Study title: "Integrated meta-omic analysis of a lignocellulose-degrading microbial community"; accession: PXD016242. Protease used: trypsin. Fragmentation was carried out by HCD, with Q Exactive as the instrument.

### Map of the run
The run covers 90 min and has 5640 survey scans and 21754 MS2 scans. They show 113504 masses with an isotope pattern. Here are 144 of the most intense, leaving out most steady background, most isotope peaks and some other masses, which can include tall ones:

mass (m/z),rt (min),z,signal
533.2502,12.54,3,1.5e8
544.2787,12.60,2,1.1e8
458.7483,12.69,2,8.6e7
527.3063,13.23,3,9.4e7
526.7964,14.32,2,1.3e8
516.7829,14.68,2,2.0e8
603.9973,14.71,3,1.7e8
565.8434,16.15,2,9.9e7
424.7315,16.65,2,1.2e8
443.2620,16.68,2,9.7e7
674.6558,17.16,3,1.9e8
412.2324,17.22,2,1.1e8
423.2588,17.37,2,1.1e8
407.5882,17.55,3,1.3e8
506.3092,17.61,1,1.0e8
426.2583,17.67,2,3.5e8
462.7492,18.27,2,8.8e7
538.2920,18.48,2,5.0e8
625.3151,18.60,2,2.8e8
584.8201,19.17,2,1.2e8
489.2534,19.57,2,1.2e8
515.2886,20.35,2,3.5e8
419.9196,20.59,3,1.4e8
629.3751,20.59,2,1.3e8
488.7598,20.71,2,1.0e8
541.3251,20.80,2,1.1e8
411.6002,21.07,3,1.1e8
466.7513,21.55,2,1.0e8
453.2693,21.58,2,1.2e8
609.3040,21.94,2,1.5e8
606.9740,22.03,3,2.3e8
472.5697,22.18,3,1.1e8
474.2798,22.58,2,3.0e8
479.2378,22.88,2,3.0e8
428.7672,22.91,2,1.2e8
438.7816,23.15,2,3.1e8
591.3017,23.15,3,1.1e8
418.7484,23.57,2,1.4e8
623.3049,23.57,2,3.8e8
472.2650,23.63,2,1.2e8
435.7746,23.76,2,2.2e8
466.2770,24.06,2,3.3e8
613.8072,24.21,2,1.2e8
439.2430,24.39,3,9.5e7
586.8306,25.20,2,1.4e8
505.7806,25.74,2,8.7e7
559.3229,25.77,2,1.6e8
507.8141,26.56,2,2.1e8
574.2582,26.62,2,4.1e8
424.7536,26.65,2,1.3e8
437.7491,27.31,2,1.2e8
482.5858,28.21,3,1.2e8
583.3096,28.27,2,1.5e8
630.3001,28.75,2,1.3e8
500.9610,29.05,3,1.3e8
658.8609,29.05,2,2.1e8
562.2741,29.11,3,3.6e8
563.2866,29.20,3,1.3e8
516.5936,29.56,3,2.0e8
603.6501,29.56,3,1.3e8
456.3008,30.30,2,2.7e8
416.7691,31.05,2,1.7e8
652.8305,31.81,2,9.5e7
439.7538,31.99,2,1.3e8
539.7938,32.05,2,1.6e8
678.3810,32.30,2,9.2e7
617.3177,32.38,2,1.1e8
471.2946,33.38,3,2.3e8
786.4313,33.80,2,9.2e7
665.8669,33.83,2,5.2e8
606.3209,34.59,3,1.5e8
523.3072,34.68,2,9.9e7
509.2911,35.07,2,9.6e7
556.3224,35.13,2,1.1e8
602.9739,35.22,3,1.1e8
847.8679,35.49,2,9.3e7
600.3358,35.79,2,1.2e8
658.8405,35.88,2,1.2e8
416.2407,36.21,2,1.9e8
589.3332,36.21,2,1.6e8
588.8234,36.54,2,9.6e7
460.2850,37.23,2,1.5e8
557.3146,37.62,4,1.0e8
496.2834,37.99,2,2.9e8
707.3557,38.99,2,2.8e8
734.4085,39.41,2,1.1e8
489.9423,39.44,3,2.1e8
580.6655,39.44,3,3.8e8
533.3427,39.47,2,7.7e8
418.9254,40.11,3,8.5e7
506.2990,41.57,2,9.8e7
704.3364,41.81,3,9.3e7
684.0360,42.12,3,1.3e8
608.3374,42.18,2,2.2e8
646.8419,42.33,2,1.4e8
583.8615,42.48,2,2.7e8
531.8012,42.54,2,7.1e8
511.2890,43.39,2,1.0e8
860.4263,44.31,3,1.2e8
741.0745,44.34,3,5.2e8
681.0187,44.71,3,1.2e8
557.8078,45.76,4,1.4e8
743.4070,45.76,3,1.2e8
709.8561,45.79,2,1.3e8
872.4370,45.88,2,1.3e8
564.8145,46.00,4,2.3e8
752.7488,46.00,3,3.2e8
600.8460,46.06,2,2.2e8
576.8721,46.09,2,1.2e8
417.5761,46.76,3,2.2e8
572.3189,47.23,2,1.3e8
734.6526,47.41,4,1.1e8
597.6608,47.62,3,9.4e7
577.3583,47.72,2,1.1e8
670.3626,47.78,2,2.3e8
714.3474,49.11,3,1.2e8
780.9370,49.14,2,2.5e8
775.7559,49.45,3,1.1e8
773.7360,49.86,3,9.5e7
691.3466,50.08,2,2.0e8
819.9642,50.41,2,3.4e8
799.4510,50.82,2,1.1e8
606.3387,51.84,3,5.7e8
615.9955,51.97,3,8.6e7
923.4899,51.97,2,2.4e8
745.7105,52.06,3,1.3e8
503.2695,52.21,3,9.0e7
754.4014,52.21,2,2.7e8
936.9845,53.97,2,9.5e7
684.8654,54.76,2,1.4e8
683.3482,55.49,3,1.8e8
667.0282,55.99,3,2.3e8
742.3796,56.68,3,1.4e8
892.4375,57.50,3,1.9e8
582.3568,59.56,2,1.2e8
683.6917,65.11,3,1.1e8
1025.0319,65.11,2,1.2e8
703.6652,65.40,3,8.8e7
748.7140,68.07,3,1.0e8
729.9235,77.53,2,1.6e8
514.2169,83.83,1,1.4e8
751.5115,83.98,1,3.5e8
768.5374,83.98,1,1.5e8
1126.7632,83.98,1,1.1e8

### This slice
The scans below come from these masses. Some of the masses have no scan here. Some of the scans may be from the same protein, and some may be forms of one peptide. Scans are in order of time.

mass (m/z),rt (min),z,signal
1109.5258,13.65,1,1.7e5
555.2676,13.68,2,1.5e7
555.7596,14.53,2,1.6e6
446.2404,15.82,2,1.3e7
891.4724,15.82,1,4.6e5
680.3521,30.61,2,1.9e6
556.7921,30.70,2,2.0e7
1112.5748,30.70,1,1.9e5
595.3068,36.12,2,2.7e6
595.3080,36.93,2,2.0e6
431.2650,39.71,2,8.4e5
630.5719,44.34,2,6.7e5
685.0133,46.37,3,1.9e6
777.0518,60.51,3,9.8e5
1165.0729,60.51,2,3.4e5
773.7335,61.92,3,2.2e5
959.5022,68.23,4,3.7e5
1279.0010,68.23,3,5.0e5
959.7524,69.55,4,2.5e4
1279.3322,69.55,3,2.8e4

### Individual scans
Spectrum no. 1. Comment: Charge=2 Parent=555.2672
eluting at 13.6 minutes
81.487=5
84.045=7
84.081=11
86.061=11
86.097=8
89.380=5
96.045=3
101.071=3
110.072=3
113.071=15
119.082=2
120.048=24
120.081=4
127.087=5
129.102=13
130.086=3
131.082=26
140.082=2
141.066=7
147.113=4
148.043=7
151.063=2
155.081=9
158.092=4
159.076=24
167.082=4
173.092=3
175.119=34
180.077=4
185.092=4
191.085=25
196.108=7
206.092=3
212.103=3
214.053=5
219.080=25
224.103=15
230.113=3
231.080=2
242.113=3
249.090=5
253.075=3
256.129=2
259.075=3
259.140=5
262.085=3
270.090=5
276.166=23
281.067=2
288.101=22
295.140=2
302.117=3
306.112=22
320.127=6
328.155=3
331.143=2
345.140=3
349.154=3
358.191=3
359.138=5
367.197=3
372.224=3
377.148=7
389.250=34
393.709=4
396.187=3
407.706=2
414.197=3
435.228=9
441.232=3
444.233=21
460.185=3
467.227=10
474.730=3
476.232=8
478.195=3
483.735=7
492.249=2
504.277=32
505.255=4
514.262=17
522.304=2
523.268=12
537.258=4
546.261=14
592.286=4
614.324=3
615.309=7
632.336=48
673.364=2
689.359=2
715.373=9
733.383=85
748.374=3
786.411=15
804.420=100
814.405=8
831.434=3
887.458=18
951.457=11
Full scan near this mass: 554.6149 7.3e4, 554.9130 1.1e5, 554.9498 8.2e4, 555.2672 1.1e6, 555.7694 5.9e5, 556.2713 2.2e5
Match: GTM[Oxidation]ATQDLTR
P(correct): 99%
What each peak is: y1 175.119, y2 276.166, y3 389.250, y4 504.277, y5 632.336, y6 733.383, y6^2 367.197, y7 804.420, y8 951.457, y8^2 476.232, b2 159.076, b3 306.112, b4 377.148, b5 478.195, y1-NH3 158.092, y2-NH3 259.140, y3-NH3 372.224, y5-H2O 614.324, y5-NH3 615.309, y6-H2O 715.373, y6-H2O^2 358.191, y7-H2O 786.411, y7-H2O^2 393.709, y8-CH4SO 887.458, y8-CH4SO^2 444.233, y8-H2O^2 467.227, b2-H2O 141.066, b3-CH4SO 242.113, b3-H2O 288.101, b4-H2O 359.138, b5-CH4SO 414.197, b5-H2O 460.185, a2 131.082, a4 349.154, precursor-CH4SO^2 523.268, precursor-H2O^2 546.261, AT-H2O internal 155.081, AT internal 173.092, M[Oxidation]A-CO internal 191.085, TQ-H2O internal 212.103, M[Oxidation]A internal 219.080, TQ internal 230.113, TM[Oxidation]-H2O internal 231.080, TM[Oxidation] internal 249.090, TM[Oxidation]A-H2O internal 302.117, TM[Oxidation]A internal 320.127, TQD internal 345.140, Imm-Q-NH3 84.045, Imm-L/I 86.097, Imm-Q 101.071

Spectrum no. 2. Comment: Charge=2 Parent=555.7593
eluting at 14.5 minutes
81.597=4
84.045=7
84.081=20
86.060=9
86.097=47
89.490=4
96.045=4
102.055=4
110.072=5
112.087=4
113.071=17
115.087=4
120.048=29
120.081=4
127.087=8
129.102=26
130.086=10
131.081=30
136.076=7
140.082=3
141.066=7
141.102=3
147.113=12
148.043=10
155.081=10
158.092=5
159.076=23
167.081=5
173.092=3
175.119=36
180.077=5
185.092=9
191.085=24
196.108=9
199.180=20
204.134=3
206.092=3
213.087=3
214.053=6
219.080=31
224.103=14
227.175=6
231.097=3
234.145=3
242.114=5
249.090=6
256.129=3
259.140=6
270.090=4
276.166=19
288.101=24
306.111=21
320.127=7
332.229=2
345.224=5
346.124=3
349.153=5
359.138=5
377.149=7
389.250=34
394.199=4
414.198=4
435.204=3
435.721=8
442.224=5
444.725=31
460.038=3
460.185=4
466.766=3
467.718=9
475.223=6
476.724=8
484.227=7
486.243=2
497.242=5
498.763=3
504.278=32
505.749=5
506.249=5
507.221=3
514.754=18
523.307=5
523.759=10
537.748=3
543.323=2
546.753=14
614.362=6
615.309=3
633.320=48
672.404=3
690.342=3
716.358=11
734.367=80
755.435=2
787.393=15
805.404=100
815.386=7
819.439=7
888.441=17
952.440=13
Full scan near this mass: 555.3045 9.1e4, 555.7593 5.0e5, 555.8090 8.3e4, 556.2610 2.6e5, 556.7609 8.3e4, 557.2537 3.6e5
Against scan 1, the neutral mass is about 0.98 Da heavier. Shared peaks include that scan's b2, b3, b4, y1, y2, y3 and y4. Moved by the same mass, divided by the ion's charge: scan 1's y5 to 633.320, y6 to 734.367, y7 to 805.404, y8 to 952.440, y8^2 to 476.724.
Match: GTM[Oxidation]ATQ[Deamidated]DLTR
P(correct): 99%
What each peak is: y1 175.119, y2 276.166, y3 389.250, y4 504.278, y5 633.320, y6 734.367, y7 805.404, y8 952.440, y8^2 476.724, b2 159.076, b3 306.111, b4 377.149, y1-NH3 158.092, y2-NH3 259.140, y5-H2O 615.309, y6-H2O 716.358, y7-H2O 787.393, y7-H2O^2 394.199, y8-CH4SO 888.441, y8-CH4SO^2 444.725, y8-H2O^2 467.718, b2-H2O 141.066, b3-CH4SO 242.114, b3-H2O 288.101, b4-H2O 359.138, b5-CH4SO 414.198, b5-H2O 460.185, a2 131.081, a4 349.153, precursor-CH4SO^2 523.759, precursor-H2O^2 546.753, AT-H2O internal 155.081, AT internal 173.092, M[Oxidation]A-CO internal 191.085, TQ[Deamidated]-H2O internal 213.087, M[Oxidation]A internal 219.080, TQ[Deamidated] internal 231.097, TM[Oxidation] internal 249.090, TM[Oxidation]A internal 320.127, TQ[Deamidated]D internal 346.124, Imm-L/I 86.097, Imm-R-NH3 112.087

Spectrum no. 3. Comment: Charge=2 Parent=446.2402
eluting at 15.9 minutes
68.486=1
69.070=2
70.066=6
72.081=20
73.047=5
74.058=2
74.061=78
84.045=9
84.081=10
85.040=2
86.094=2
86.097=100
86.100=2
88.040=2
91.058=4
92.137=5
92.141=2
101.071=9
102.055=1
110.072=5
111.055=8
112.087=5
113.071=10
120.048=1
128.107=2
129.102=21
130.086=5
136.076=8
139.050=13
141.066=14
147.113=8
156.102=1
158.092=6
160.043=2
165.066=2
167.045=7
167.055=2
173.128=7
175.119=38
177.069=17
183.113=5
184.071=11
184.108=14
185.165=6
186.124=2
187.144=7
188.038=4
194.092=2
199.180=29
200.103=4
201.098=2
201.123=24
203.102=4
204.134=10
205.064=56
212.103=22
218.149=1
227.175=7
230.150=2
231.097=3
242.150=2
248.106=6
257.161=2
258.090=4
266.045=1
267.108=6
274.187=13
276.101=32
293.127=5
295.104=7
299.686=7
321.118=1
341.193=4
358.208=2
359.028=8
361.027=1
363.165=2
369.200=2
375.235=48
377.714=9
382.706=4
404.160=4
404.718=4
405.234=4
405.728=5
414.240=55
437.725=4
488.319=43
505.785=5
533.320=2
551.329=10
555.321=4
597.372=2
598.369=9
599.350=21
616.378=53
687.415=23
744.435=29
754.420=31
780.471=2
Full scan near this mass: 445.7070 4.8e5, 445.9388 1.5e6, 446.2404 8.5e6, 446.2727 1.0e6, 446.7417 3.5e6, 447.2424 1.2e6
Match: M[Oxidation]GAQLTVR
P(correct): 99%
What each peak is: y1 175.119, y2 274.187, y3 375.235, y4 488.319, y5 616.378, y6 687.415, y7 744.435, b2 205.064, b3 276.101, b4 404.160, y1-NH3 158.092, y2-NH3 257.161, y3-NH3 358.208, y5-H2O 598.369, y5-NH3 599.350, y5-H2O^2 299.686, b2-CH4SO 141.066, b3-CH4SO 212.103, b3-H2O 258.090, a1 120.048, a2 177.069, a3 248.106, precursor-CH4SO^2 414.240, precursor-NH3^2 437.725, TV-CO internal 173.128, TV-H2O internal 183.113, AQ internal 200.103, TV internal 201.123, QL internal 242.150, Imm-V 72.081, Imm-T 74.061, Imm-Q-NH3 84.045, Imm-L/I 86.097, Imm-Q 101.071, Imm-R-NH3 112.087

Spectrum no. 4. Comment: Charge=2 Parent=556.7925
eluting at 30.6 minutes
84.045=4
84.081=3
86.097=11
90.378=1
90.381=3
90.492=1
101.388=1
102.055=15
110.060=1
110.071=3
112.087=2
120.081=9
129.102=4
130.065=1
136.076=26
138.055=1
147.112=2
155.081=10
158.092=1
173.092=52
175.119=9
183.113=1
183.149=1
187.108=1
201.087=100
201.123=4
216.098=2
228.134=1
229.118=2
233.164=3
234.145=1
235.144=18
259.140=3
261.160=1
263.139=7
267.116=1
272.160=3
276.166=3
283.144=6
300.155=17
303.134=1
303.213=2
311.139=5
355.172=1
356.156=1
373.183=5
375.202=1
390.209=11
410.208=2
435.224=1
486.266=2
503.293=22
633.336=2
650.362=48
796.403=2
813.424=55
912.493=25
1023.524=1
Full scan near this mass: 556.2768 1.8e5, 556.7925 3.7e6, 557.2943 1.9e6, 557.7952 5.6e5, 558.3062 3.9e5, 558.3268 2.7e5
Match: AEVYFINTR
P(correct): 99%
What each peak is: y1 175.119, y2 276.166, y3 390.209, y4 503.293, y5 650.362, y6 813.424, y7 912.493, b2 201.087, b3 300.155, y1-NH3 158.092, y2-NH3 259.140, y3-NH3 373.183, y4-NH3 486.266, y5-NH3 633.336, y6-NH3 796.403, y8-H2O 1023.524, a2 173.092, a3 272.160, EV-CO internal 201.123, NT internal 216.098, IN internal 228.134, EV internal 229.118, FI-CO internal 233.164, VY-CO internal 235.144, FI internal 261.160, VY internal 263.139, YF-CO internal 283.144, YF internal 311.139, FIN internal 375.202, VYF internal 410.208, Imm-E-H2O 84.045, Imm-L/I 86.097, Imm-E 102.055, Imm-R-NH3 112.087, Imm-F 120.081, Imm-Y 136.076

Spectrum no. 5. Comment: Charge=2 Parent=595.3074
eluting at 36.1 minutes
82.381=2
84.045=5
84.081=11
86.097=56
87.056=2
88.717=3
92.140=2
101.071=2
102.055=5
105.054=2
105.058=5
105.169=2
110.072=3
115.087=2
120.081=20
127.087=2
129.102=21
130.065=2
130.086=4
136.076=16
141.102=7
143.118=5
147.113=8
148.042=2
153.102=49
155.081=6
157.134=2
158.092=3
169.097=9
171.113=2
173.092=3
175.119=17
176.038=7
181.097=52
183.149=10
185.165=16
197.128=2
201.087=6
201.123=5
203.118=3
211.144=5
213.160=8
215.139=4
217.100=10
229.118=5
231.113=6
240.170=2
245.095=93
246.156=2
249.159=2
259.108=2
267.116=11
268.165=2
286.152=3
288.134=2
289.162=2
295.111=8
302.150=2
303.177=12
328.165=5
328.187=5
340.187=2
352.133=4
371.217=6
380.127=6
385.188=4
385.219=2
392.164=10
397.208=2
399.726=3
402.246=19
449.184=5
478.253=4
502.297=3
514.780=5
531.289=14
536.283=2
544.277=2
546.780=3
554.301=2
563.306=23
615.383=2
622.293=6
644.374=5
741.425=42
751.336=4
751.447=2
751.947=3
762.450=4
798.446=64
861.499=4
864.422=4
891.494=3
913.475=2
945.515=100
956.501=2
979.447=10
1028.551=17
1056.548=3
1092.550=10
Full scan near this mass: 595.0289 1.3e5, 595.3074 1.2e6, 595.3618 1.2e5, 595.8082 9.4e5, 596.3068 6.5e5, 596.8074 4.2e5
Match: PM[Oxidation]FGPIEVGAR
P(correct): 99%
What each peak is: y1 175.119, y2 246.156, y3 303.177, y4 402.246, y5 531.289, y6 644.374, y7 741.425, y7^2 371.217, y8 798.446, y8^2 399.726, y9 945.515, y10 1092.550, y10^2 546.780, b2 245.095, b3 392.164, b4 449.184, y1-NH3 158.092, y3-NH3 286.152, y4-NH3 385.219, y10-CH4SO 1028.551, y10-CH4SO^2 514.780, b2-CH4SO 181.097, b3-CH4SO 328.165, b4-CH4SO 385.188, a2 217.100, precursor-CH4SO^2 563.306, GP-CO internal 127.087, GP internal 155.081, PI-CO internal 183.149, EV-CO internal 201.123, PI internal 211.144, EV internal 229.118, M[Oxidation]F-CO internal 267.116, GPI internal 268.165, M[Oxidation]F internal 295.111, FGP internal 302.150, PIE internal 340.187, M[Oxidation]FG internal 352.133, GPIE internal 397.208, Imm-E-H2O 84.045, Imm-L/I 86.097, Imm-E 102.055, Imm-F 120.081

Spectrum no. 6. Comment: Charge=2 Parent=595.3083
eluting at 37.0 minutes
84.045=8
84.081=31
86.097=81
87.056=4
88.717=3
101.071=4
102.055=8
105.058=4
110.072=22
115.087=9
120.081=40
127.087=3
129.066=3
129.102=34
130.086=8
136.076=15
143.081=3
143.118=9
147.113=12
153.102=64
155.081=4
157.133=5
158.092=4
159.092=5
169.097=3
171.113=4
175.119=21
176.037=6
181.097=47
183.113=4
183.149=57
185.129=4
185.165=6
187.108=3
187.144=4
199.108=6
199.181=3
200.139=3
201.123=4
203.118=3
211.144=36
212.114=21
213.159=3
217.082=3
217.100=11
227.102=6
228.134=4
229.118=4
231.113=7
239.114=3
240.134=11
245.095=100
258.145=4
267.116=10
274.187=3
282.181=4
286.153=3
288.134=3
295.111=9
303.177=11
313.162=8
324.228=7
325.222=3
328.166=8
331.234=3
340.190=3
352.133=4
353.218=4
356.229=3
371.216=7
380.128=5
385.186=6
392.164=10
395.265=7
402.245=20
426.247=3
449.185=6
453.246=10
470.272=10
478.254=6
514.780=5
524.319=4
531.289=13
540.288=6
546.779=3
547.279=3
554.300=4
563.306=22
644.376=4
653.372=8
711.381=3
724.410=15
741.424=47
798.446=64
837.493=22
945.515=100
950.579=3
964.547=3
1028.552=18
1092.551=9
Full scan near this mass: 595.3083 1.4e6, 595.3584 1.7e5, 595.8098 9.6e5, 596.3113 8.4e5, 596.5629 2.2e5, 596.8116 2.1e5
Same precursor as scan 5. The peaks in common include scan 5's y5, y6, y7, y7^2, y8, y9, y10 and y10^2.
Match: PM[Oxidation]FGPIEVGAR
P(correct): 99%
What each peak is: y1 175.119, y3 303.177, y4 402.245, y5 531.289, y6 644.376, y7 741.424, y7^2 371.216, y8 798.446, y9 945.515, y10 1092.551, y10^2 546.779, b2 245.095, b3 392.164, b4 449.185, y1-NH3 158.092, y3-NH3 286.153, y10-CH4SO 1028.552, y10-CH4SO^2 514.780, b2-CH4SO 181.097, b3-CH4SO 328.166, b4-CH4SO 385.186, a2 217.100, precursor-CH4SO^2 563.306, GA-CO internal 101.071, GP-CO internal 127.087, GA internal 129.066, GP internal 155.081, PI-CO internal 183.149, EV-CO internal 201.123, PI internal 211.144, VGA internal 228.134, EV internal 229.118, M[Oxidation]F-CO internal 267.116, M[Oxidation]F internal 295.111, PIE internal 340.190, M[Oxidation]FG internal 352.133, Imm-E-H2O 84.045, Imm-L/I 86.097, Imm-E 102.055, Imm-F 120.081, y10^2+i 547.279

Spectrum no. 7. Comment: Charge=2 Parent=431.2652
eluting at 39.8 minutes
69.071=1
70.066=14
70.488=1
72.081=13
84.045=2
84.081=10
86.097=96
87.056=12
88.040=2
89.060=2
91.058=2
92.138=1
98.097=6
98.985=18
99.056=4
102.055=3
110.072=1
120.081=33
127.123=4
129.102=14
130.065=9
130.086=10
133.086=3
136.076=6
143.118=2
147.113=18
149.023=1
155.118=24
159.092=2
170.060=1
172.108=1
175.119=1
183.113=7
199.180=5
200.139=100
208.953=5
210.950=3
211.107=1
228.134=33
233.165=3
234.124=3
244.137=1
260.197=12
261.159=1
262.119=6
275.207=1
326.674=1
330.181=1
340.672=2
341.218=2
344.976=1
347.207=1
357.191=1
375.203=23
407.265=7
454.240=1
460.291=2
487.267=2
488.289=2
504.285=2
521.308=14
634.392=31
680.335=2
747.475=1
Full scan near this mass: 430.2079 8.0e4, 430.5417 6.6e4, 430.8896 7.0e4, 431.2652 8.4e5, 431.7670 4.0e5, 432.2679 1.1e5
Match: [Carbamidomethyl]-GLINFIK
P(correct): 85%
What each peak is: y1 147.113, y2 260.197, y3 407.265, y4 521.308, y4^2 261.159, y5 634.392, y6 747.475, b2 228.134, b3 341.218, y1-H2O 129.102, y1-NH3 130.086, y4-NH3 504.285, a1 87.056, a2 200.139, NF-CO internal 234.124, NF internal 262.119, INF internal 375.203, LINF internal 488.289, Imm-K-NH3 84.081, Imm-L/I 86.097, Imm-F 120.081

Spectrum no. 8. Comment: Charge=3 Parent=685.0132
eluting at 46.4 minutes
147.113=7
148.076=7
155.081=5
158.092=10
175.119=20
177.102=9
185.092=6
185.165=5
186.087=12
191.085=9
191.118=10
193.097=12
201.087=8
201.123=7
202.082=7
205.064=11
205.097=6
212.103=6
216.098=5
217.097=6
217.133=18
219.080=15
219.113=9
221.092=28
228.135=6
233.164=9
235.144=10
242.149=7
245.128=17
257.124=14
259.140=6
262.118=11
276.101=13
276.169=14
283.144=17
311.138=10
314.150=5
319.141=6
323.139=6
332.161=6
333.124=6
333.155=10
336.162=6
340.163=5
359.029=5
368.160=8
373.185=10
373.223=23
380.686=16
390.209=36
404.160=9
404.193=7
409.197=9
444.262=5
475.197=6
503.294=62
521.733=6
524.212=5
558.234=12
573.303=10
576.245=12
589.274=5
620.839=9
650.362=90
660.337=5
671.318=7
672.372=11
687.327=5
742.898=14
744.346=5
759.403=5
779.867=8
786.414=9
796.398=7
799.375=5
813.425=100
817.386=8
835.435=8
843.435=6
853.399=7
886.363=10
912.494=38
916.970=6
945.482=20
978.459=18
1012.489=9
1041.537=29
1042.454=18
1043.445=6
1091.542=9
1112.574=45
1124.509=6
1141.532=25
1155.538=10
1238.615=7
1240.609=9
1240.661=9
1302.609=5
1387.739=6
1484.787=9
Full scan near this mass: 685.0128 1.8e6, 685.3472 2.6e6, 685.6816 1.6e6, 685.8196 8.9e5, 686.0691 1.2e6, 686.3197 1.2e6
Compared with scan 4, the neutral mass is about 940.45 Da heavier. Recurring here: scan 4's y1, y2, y3, y4, y5, y6 and y7. Shifted by that mass: scan 4's b2 to 1141.532 (b10 here), b3 to 1240.609 (b11 here).
Match: YGFNSPFKAEVYFINTR
P(correct): 99%
What each peak is: y1 175.119, y2 276.169, y3 390.209, y4 503.294, y5 650.362, y6 813.425, y7 912.494, y8 1041.537, y9 1112.574, y10 1240.661, y10^2 620.839, y11 1387.739, y12 1484.787, y12^2 742.898, y13^2 786.414, y14^2 843.435, y15^2 916.970, y16^2 945.482, b2 221.092, b3 368.160, b9 1012.489, b10 1141.532, b11 1240.609, y1-NH3 158.092, y2-NH3 259.140, y3-NH3 373.185, y6-NH3 796.398, b10-NH3 1124.509, a2 193.097, a3 340.163, GF-CO internal 177.102, SP internal 185.092, AE internal 201.087, NS internal 202.082, GF internal 205.097, NT internal 216.098, PF-CO internal 217.133, IN internal 228.135, PF internal 245.128, FN internal 262.118, YF-CO internal 283.144, YF internal 311.138, SPF-H2O internal 314.150, GFN internal 319.141, SPF internal 332.161, PFK internal 373.223, PFKA internal 444.262, PFKAE internal 573.303, PFKAEV internal 672.372

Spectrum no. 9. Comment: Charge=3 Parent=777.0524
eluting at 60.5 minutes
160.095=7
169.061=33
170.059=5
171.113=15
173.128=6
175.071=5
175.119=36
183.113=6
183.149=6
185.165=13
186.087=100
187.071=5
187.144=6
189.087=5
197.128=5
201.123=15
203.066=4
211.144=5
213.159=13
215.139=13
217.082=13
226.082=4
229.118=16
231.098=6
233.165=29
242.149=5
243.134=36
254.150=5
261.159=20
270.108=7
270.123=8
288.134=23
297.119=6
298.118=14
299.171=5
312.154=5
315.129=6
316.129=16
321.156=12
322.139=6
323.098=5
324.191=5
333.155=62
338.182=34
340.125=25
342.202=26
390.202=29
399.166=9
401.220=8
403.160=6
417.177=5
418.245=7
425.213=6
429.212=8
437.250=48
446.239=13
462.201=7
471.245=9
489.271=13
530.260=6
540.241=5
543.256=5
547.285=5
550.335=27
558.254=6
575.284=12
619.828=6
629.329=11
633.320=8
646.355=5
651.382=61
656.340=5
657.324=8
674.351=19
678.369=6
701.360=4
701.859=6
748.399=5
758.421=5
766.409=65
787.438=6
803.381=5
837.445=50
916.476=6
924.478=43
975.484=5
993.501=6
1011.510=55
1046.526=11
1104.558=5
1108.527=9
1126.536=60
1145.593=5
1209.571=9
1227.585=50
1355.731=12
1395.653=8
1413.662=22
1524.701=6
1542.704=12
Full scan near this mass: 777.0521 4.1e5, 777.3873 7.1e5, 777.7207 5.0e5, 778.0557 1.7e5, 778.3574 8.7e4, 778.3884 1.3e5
Match: GQFIEVIEWTDSSADTIVYR
P(correct): 99%
What each peak is: y1 175.119, y2 338.182, y3 437.250, y4 550.335, y5 651.382, y6 766.409, y7 837.445, y8 924.478, y9 1011.510, y10 1126.536, y11 1227.585, y12 1413.662, y13 1542.704, b2 186.087, b3 333.155, b4 446.239, b5 575.284, b6 674.351, b7 787.438, b8 916.476, y2-NH3 321.156, y6-H2O 748.399, y9-H2O 993.501, y10-H2O 1108.527, y11-H2O 1209.571, y12-H2O 1395.653, y13-H2O 1524.701, b2-NH3 169.061, b3-NH3 316.129, b4-NH3 429.212, b5-NH3 558.254, b6-H2O 656.340, b6-NH3 657.324, a4 418.245, a5 547.285, a6 646.355, SS internal 175.071, VI-CO internal 185.165, AD internal 187.071, TI-CO internal 187.144, TD-CO internal 189.087, TI-H2O internal 197.128, EV-CO internal 201.123, DS internal 203.066, VI internal 213.159, TI internal 215.139, TD internal 217.082, EV internal 229.118, FI-CO internal 233.165, IE internal 243.134, FI internal 261.159, WT-H2O internal 270.123, WT internal 288.134, IEV-H2O internal 324.191, IEV internal 342.202, FIE internal 390.202, EWT-H2O internal 399.166, WTD internal 403.160, EWT internal 417.177, EVIE internal 471.245, FIEV internal 489.271, IEWT internal 530.260

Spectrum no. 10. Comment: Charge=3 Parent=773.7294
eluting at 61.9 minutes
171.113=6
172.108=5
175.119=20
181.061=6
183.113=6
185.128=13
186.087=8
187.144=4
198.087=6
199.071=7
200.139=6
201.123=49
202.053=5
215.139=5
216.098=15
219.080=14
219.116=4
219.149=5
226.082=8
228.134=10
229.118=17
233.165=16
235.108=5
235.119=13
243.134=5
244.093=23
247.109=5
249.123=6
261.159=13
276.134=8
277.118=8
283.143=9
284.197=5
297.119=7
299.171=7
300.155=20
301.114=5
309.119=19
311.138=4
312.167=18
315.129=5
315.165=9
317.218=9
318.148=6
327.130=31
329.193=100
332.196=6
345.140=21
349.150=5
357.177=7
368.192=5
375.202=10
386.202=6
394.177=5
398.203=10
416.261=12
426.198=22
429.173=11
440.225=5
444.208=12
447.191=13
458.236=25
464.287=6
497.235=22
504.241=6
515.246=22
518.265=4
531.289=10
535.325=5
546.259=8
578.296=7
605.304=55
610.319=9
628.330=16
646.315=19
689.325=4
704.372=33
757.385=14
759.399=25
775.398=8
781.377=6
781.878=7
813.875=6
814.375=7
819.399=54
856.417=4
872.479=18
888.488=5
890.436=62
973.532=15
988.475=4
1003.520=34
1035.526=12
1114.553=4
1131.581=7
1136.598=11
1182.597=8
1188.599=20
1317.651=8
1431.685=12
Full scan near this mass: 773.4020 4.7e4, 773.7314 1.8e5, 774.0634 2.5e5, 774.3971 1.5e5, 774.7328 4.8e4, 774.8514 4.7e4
Match: ESQVAIFINEGQLADVFEPGR
P(correct): 99%
What each peak is: y1 175.119, y3 329.193, y4 458.236, y5 605.304, y6 704.372, y7 819.399, y8 890.436, y9 1003.520, y12 1317.651, y13 1431.685, b3 345.140, b4 444.208, b5 515.246, b6 628.330, b7 775.398, b8 888.488, b11 1188.599, y3-NH3 312.167, y4-H2O 440.225, b2-H2O 199.071, b3-H2O 327.130, b4-H2O 426.198, b5-H2O 497.235, b6-H2O 610.319, b7-H2O 757.385, VA internal 171.113, AI internal 185.128, GQ internal 186.087, SQ-H2O internal 198.087, QV-CO internal 200.139, SQ internal 216.098, NE-H2O internal 226.082, QV internal 228.134, IF-CO internal 233.165, NE internal 244.093, FE-CO internal 249.123, IF internal 261.159, FE internal 277.118, VAI internal 284.197, EGQ-H2O internal 297.119, QVA internal 299.171, LAD internal 300.155, NEG internal 301.114, EGQ internal 315.129, SQV internal 315.165, AIF internal 332.196, INE internal 357.177, FIN internal 375.202, SQVA internal 386.202, NEGQ internal 429.173

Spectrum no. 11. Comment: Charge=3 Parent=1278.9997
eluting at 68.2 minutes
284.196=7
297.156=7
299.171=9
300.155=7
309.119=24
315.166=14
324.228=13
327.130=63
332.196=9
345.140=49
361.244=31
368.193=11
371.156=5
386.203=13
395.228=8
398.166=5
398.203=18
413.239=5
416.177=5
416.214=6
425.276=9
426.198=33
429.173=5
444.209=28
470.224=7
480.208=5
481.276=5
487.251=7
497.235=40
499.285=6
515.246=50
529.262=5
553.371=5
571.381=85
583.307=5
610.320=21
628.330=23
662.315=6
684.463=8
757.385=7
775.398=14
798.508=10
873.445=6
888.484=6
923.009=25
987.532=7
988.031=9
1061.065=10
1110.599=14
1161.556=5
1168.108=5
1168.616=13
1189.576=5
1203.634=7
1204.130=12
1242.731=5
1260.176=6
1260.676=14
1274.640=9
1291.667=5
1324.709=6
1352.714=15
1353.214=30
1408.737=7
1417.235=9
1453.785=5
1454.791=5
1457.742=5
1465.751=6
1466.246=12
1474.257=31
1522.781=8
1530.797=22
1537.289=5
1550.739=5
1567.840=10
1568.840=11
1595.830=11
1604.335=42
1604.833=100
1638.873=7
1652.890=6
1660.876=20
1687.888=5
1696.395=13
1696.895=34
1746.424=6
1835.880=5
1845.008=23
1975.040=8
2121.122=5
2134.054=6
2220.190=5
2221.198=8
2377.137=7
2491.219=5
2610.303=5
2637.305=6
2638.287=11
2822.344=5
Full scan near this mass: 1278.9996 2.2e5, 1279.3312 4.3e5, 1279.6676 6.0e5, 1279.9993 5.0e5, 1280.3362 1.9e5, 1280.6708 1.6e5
Against scan 10, the neutral mass is about 1515.81 Da heavier. Shared peaks include that scan's b3, b4, b5, b6, b7 and b8. Moved by the same mass: scan 10's y3 to 1845.008 (y16 here), y5 to 2121.122 (y18 here), y6 to 2220.190 (y19 here).
Match: ESQVAIFINEGQLADVFEPGRYELTTENLPILTK
P(correct): 99%
What each peak is: y3 361.244, y5 571.381, y6 684.463, y7 798.508, y11 1242.731, y16 1845.008, y16^2 923.009, y17^2 987.532, y18 2121.122, y18^2 1061.065, y19 2220.190, y19^2 1110.599, y20^2 1168.108, y21^2 1203.634, y22^2 1260.176, y24^2 1352.714, y25^2 1417.235, y26^2 1474.257, y27^2 1530.797, y28^2 1604.335, y29^2 1660.876, y30^2 1696.395, b3 345.140, b4 444.209, b5 515.246, b6 628.330, b7 775.398, b8 888.484, y5-H2O 553.371, y26-NH3^2 1465.751, y28-NH3^2 1595.830, y30-NH3^2 1687.888, b3-H2O 327.130, b4-H2O 426.198, b5-H2O 497.235, b6-H2O 610.320, b7-H2O 757.385, a4 416.214, a5 487.251, VAI internal 284.196, SQV-H2O internal 297.156, QVA internal 299.171, LAD internal 300.155, SQV internal 315.166, LPI internal 324.228, AIF internal 332.196, SQVA internal 386.203, PILT internal 425.276, NEGQ internal 429.173, y17^2+i 988.031, y21^2+i 1204.130, y22^2+i 1260.676, y24^2+i 1353.214, y26-NH3^2+i 1466.246, y28^2+i 1604.833, y30^2+i 1696.895, y19+i 2221.198

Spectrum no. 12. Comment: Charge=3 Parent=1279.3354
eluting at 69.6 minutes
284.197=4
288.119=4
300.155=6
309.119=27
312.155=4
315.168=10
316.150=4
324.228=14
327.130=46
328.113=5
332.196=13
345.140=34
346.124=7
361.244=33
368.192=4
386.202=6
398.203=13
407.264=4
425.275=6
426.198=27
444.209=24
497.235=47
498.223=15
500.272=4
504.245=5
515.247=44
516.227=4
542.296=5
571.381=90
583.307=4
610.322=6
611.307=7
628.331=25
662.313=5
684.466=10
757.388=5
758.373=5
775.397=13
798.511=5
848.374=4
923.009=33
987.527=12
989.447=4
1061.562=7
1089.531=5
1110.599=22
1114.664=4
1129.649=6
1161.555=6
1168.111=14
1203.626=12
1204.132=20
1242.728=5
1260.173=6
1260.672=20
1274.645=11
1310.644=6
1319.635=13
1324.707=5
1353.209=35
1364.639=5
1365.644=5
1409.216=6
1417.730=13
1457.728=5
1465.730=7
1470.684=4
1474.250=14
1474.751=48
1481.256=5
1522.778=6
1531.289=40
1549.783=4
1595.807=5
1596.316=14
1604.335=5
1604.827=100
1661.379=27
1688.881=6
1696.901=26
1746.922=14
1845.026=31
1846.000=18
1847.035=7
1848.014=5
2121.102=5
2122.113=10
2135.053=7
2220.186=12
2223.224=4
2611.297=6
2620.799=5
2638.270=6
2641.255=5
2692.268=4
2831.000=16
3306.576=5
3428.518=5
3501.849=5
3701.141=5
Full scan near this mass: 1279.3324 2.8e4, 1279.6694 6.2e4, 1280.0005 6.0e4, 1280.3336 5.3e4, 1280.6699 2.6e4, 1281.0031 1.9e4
Against scan 11, the neutral mass is about 1.01 Da heavier. The peaks in common include scan 11's y16^2, y17^2, y18, y19, y19^2, y20^2, y21^2 and y22^2. Shifted by that mass, divided by the ion's charge: that scan's y24^2 to 1353.209, y25^2 to 1417.730, y26^2 to 1474.751, y27^2 to 1531.289, y28^2 to 1604.827.
Match: ESQVAIFINEGQ[Deamidated]LADVFEPGRYELTTENLPILTK
P(correct): 95%
What each peak is: y3 361.244, y5 571.381, y6 684.466, y7 798.511, y10 1129.649, y11 1242.728, y16 1845.026, y16^2 923.009, y17^2 987.527, y18 2121.102, y19 2220.186, y19^2 1110.599, y20^2 1168.111, y21^2 1203.626, y22^2 1260.173, y23^2 1324.707, y24^2 1353.209, y25^2 1417.730, y26^2 1474.751, y27^2 1531.289, y28^2 1604.827, y29^2 1661.379, y30^2 1696.901, b3 345.140, b4 444.209, b5 515.247, b6 628.331, b7 775.397, y25-NH3^2 1409.216, y26-H2O^2 1465.730, y27-NH3^2 1522.778, y28-H2O^2 1595.807, y28-NH3^2 1596.316, b3-H2O 327.130, b3-NH3 328.113, b4-H2O 426.198, b5-H2O 497.235, b5-NH3 498.223, b6-H2O 610.322, b6-NH3 611.307, b7-H2O 757.388, b7-NH3 758.373, VAI internal 284.197, GQ[Deamidated]L internal 300.155, SQV internal 315.168, LPI internal 324.228, AIF internal 332.196, SQVA internal 386.202, PILT internal 425.275, FINE internal 504.245, y21^2+i 1204.132, y18+i 2122.113

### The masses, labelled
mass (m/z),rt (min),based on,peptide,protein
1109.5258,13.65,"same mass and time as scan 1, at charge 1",GTM[Oxidation]ATQDLTR,"Membrane protease subunit, stomatin/prohibitin family, contains C-terminal Zn-ribbon domain (A3DG98)"
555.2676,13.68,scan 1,GTM[Oxidation]ATQDLTR,"Membrane protease subunit, stomatin/prohibitin family, contains C-terminal Zn-ribbon domain (A3DG98)"
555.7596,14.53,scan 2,GTM[Oxidation]ATQ[Deamidated]DLTR,"Membrane protease subunit, stomatin/prohibitin family, contains C-terminal Zn-ribbon domain (A3DG98)"
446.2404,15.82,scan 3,M[Oxidation]GAQLTVR,"Membrane protease subunit, stomatin/prohibitin family, contains C-terminal Zn-ribbon domain (A3DG98)"
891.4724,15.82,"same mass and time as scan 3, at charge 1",M[Oxidation]GAQLTVR,"Membrane protease subunit, stomatin/prohibitin family, contains C-terminal Zn-ribbon domain (A3DG98)"
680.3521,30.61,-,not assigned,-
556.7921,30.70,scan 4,AEVYFINTR,"Membrane protease subunit, stomatin/prohibitin family, contains C-terminal Zn-ribbon domain (A3DG98)"
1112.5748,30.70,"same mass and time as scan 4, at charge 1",AEVYFINTR,"Membrane protease subunit, stomatin/prohibitin family, contains C-terminal Zn-ribbon domain (A3DG98)"
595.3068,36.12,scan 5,PM[Oxidation]FGPIEVGAR,"Membrane protease subunit, stomatin/prohibitin family, contains C-terminal Zn-ribbon domain (A3DG98)"
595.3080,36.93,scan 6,PM[Oxidation]FGPIEVGAR,"Membrane protease subunit, stomatin/prohibitin family, contains C-terminal Zn-ribbon domain (A3DG98)"
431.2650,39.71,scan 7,[Carbamidomethyl]-GLINFIK,"Membrane protease subunit, stomatin/prohibitin family, contains C-terminal Zn-ribbon domain (A3DG98)"
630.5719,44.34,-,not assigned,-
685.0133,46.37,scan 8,YGFNSPFKAEVYFINTR,"Membrane protease subunit, stomatin/prohibitin family, contains C-terminal Zn-ribbon domain (A3DG98)"
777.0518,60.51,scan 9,GQFIEVIEWTDSSADTIVYR,"Membrane protease subunit, stomatin/prohibitin family, contains C-terminal Zn-ribbon domain (A3DG98)"
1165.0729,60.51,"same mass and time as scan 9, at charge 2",GQFIEVIEWTDSSADTIVYR,"Membrane protease subunit, stomatin/prohibitin family, contains C-terminal Zn-ribbon domain (A3DG98)"
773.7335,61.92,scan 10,ESQVAIFINEGQLADVFEPGR,"Membrane protease subunit, stomatin/prohibitin family, contains C-terminal Zn-ribbon domain (A3DG98)"
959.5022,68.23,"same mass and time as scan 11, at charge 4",ESQVAIFINEGQLADVFEPGRYELTTENLPILTK,"Membrane protease subunit, stomatin/prohibitin family, contains C-terminal Zn-ribbon domain (A3DG98)"
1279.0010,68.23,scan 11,ESQVAIFINEGQLADVFEPGRYELTTENLPILTK,"Membrane protease subunit, stomatin/prohibitin family, contains C-terminal Zn-ribbon domain (A3DG98)"
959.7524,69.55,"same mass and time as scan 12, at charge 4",ESQVAIFINEGQ[Deamidated]LADVFEPGRYELTTENLPILTK,"Membrane protease subunit, stomatin/prohibitin family, contains C-terminal Zn-ribbon domain (A3DG98)"
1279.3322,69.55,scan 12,ESQVAIFINEGQ[Deamidated]LADVFEPGRYELTTENLPILTK,"Membrane protease subunit, stomatin/prohibitin family, contains C-terminal Zn-ribbon domain (A3DG98)"

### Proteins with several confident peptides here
- Scans 1, 2, 3, 4, 5, 6, 7, 8, 9, 10, 11 and 12: 9 peptides of Membrane protease subunit, stomatin/prohibitin family, contains C-terminal Zn-ribbon domain (Cthe_1756, A3DG98, Acetivibrio thermocellus). These scans cover residues 2-28, 38-79, 85-101, 119-129 and 151-160 of its 388 residues.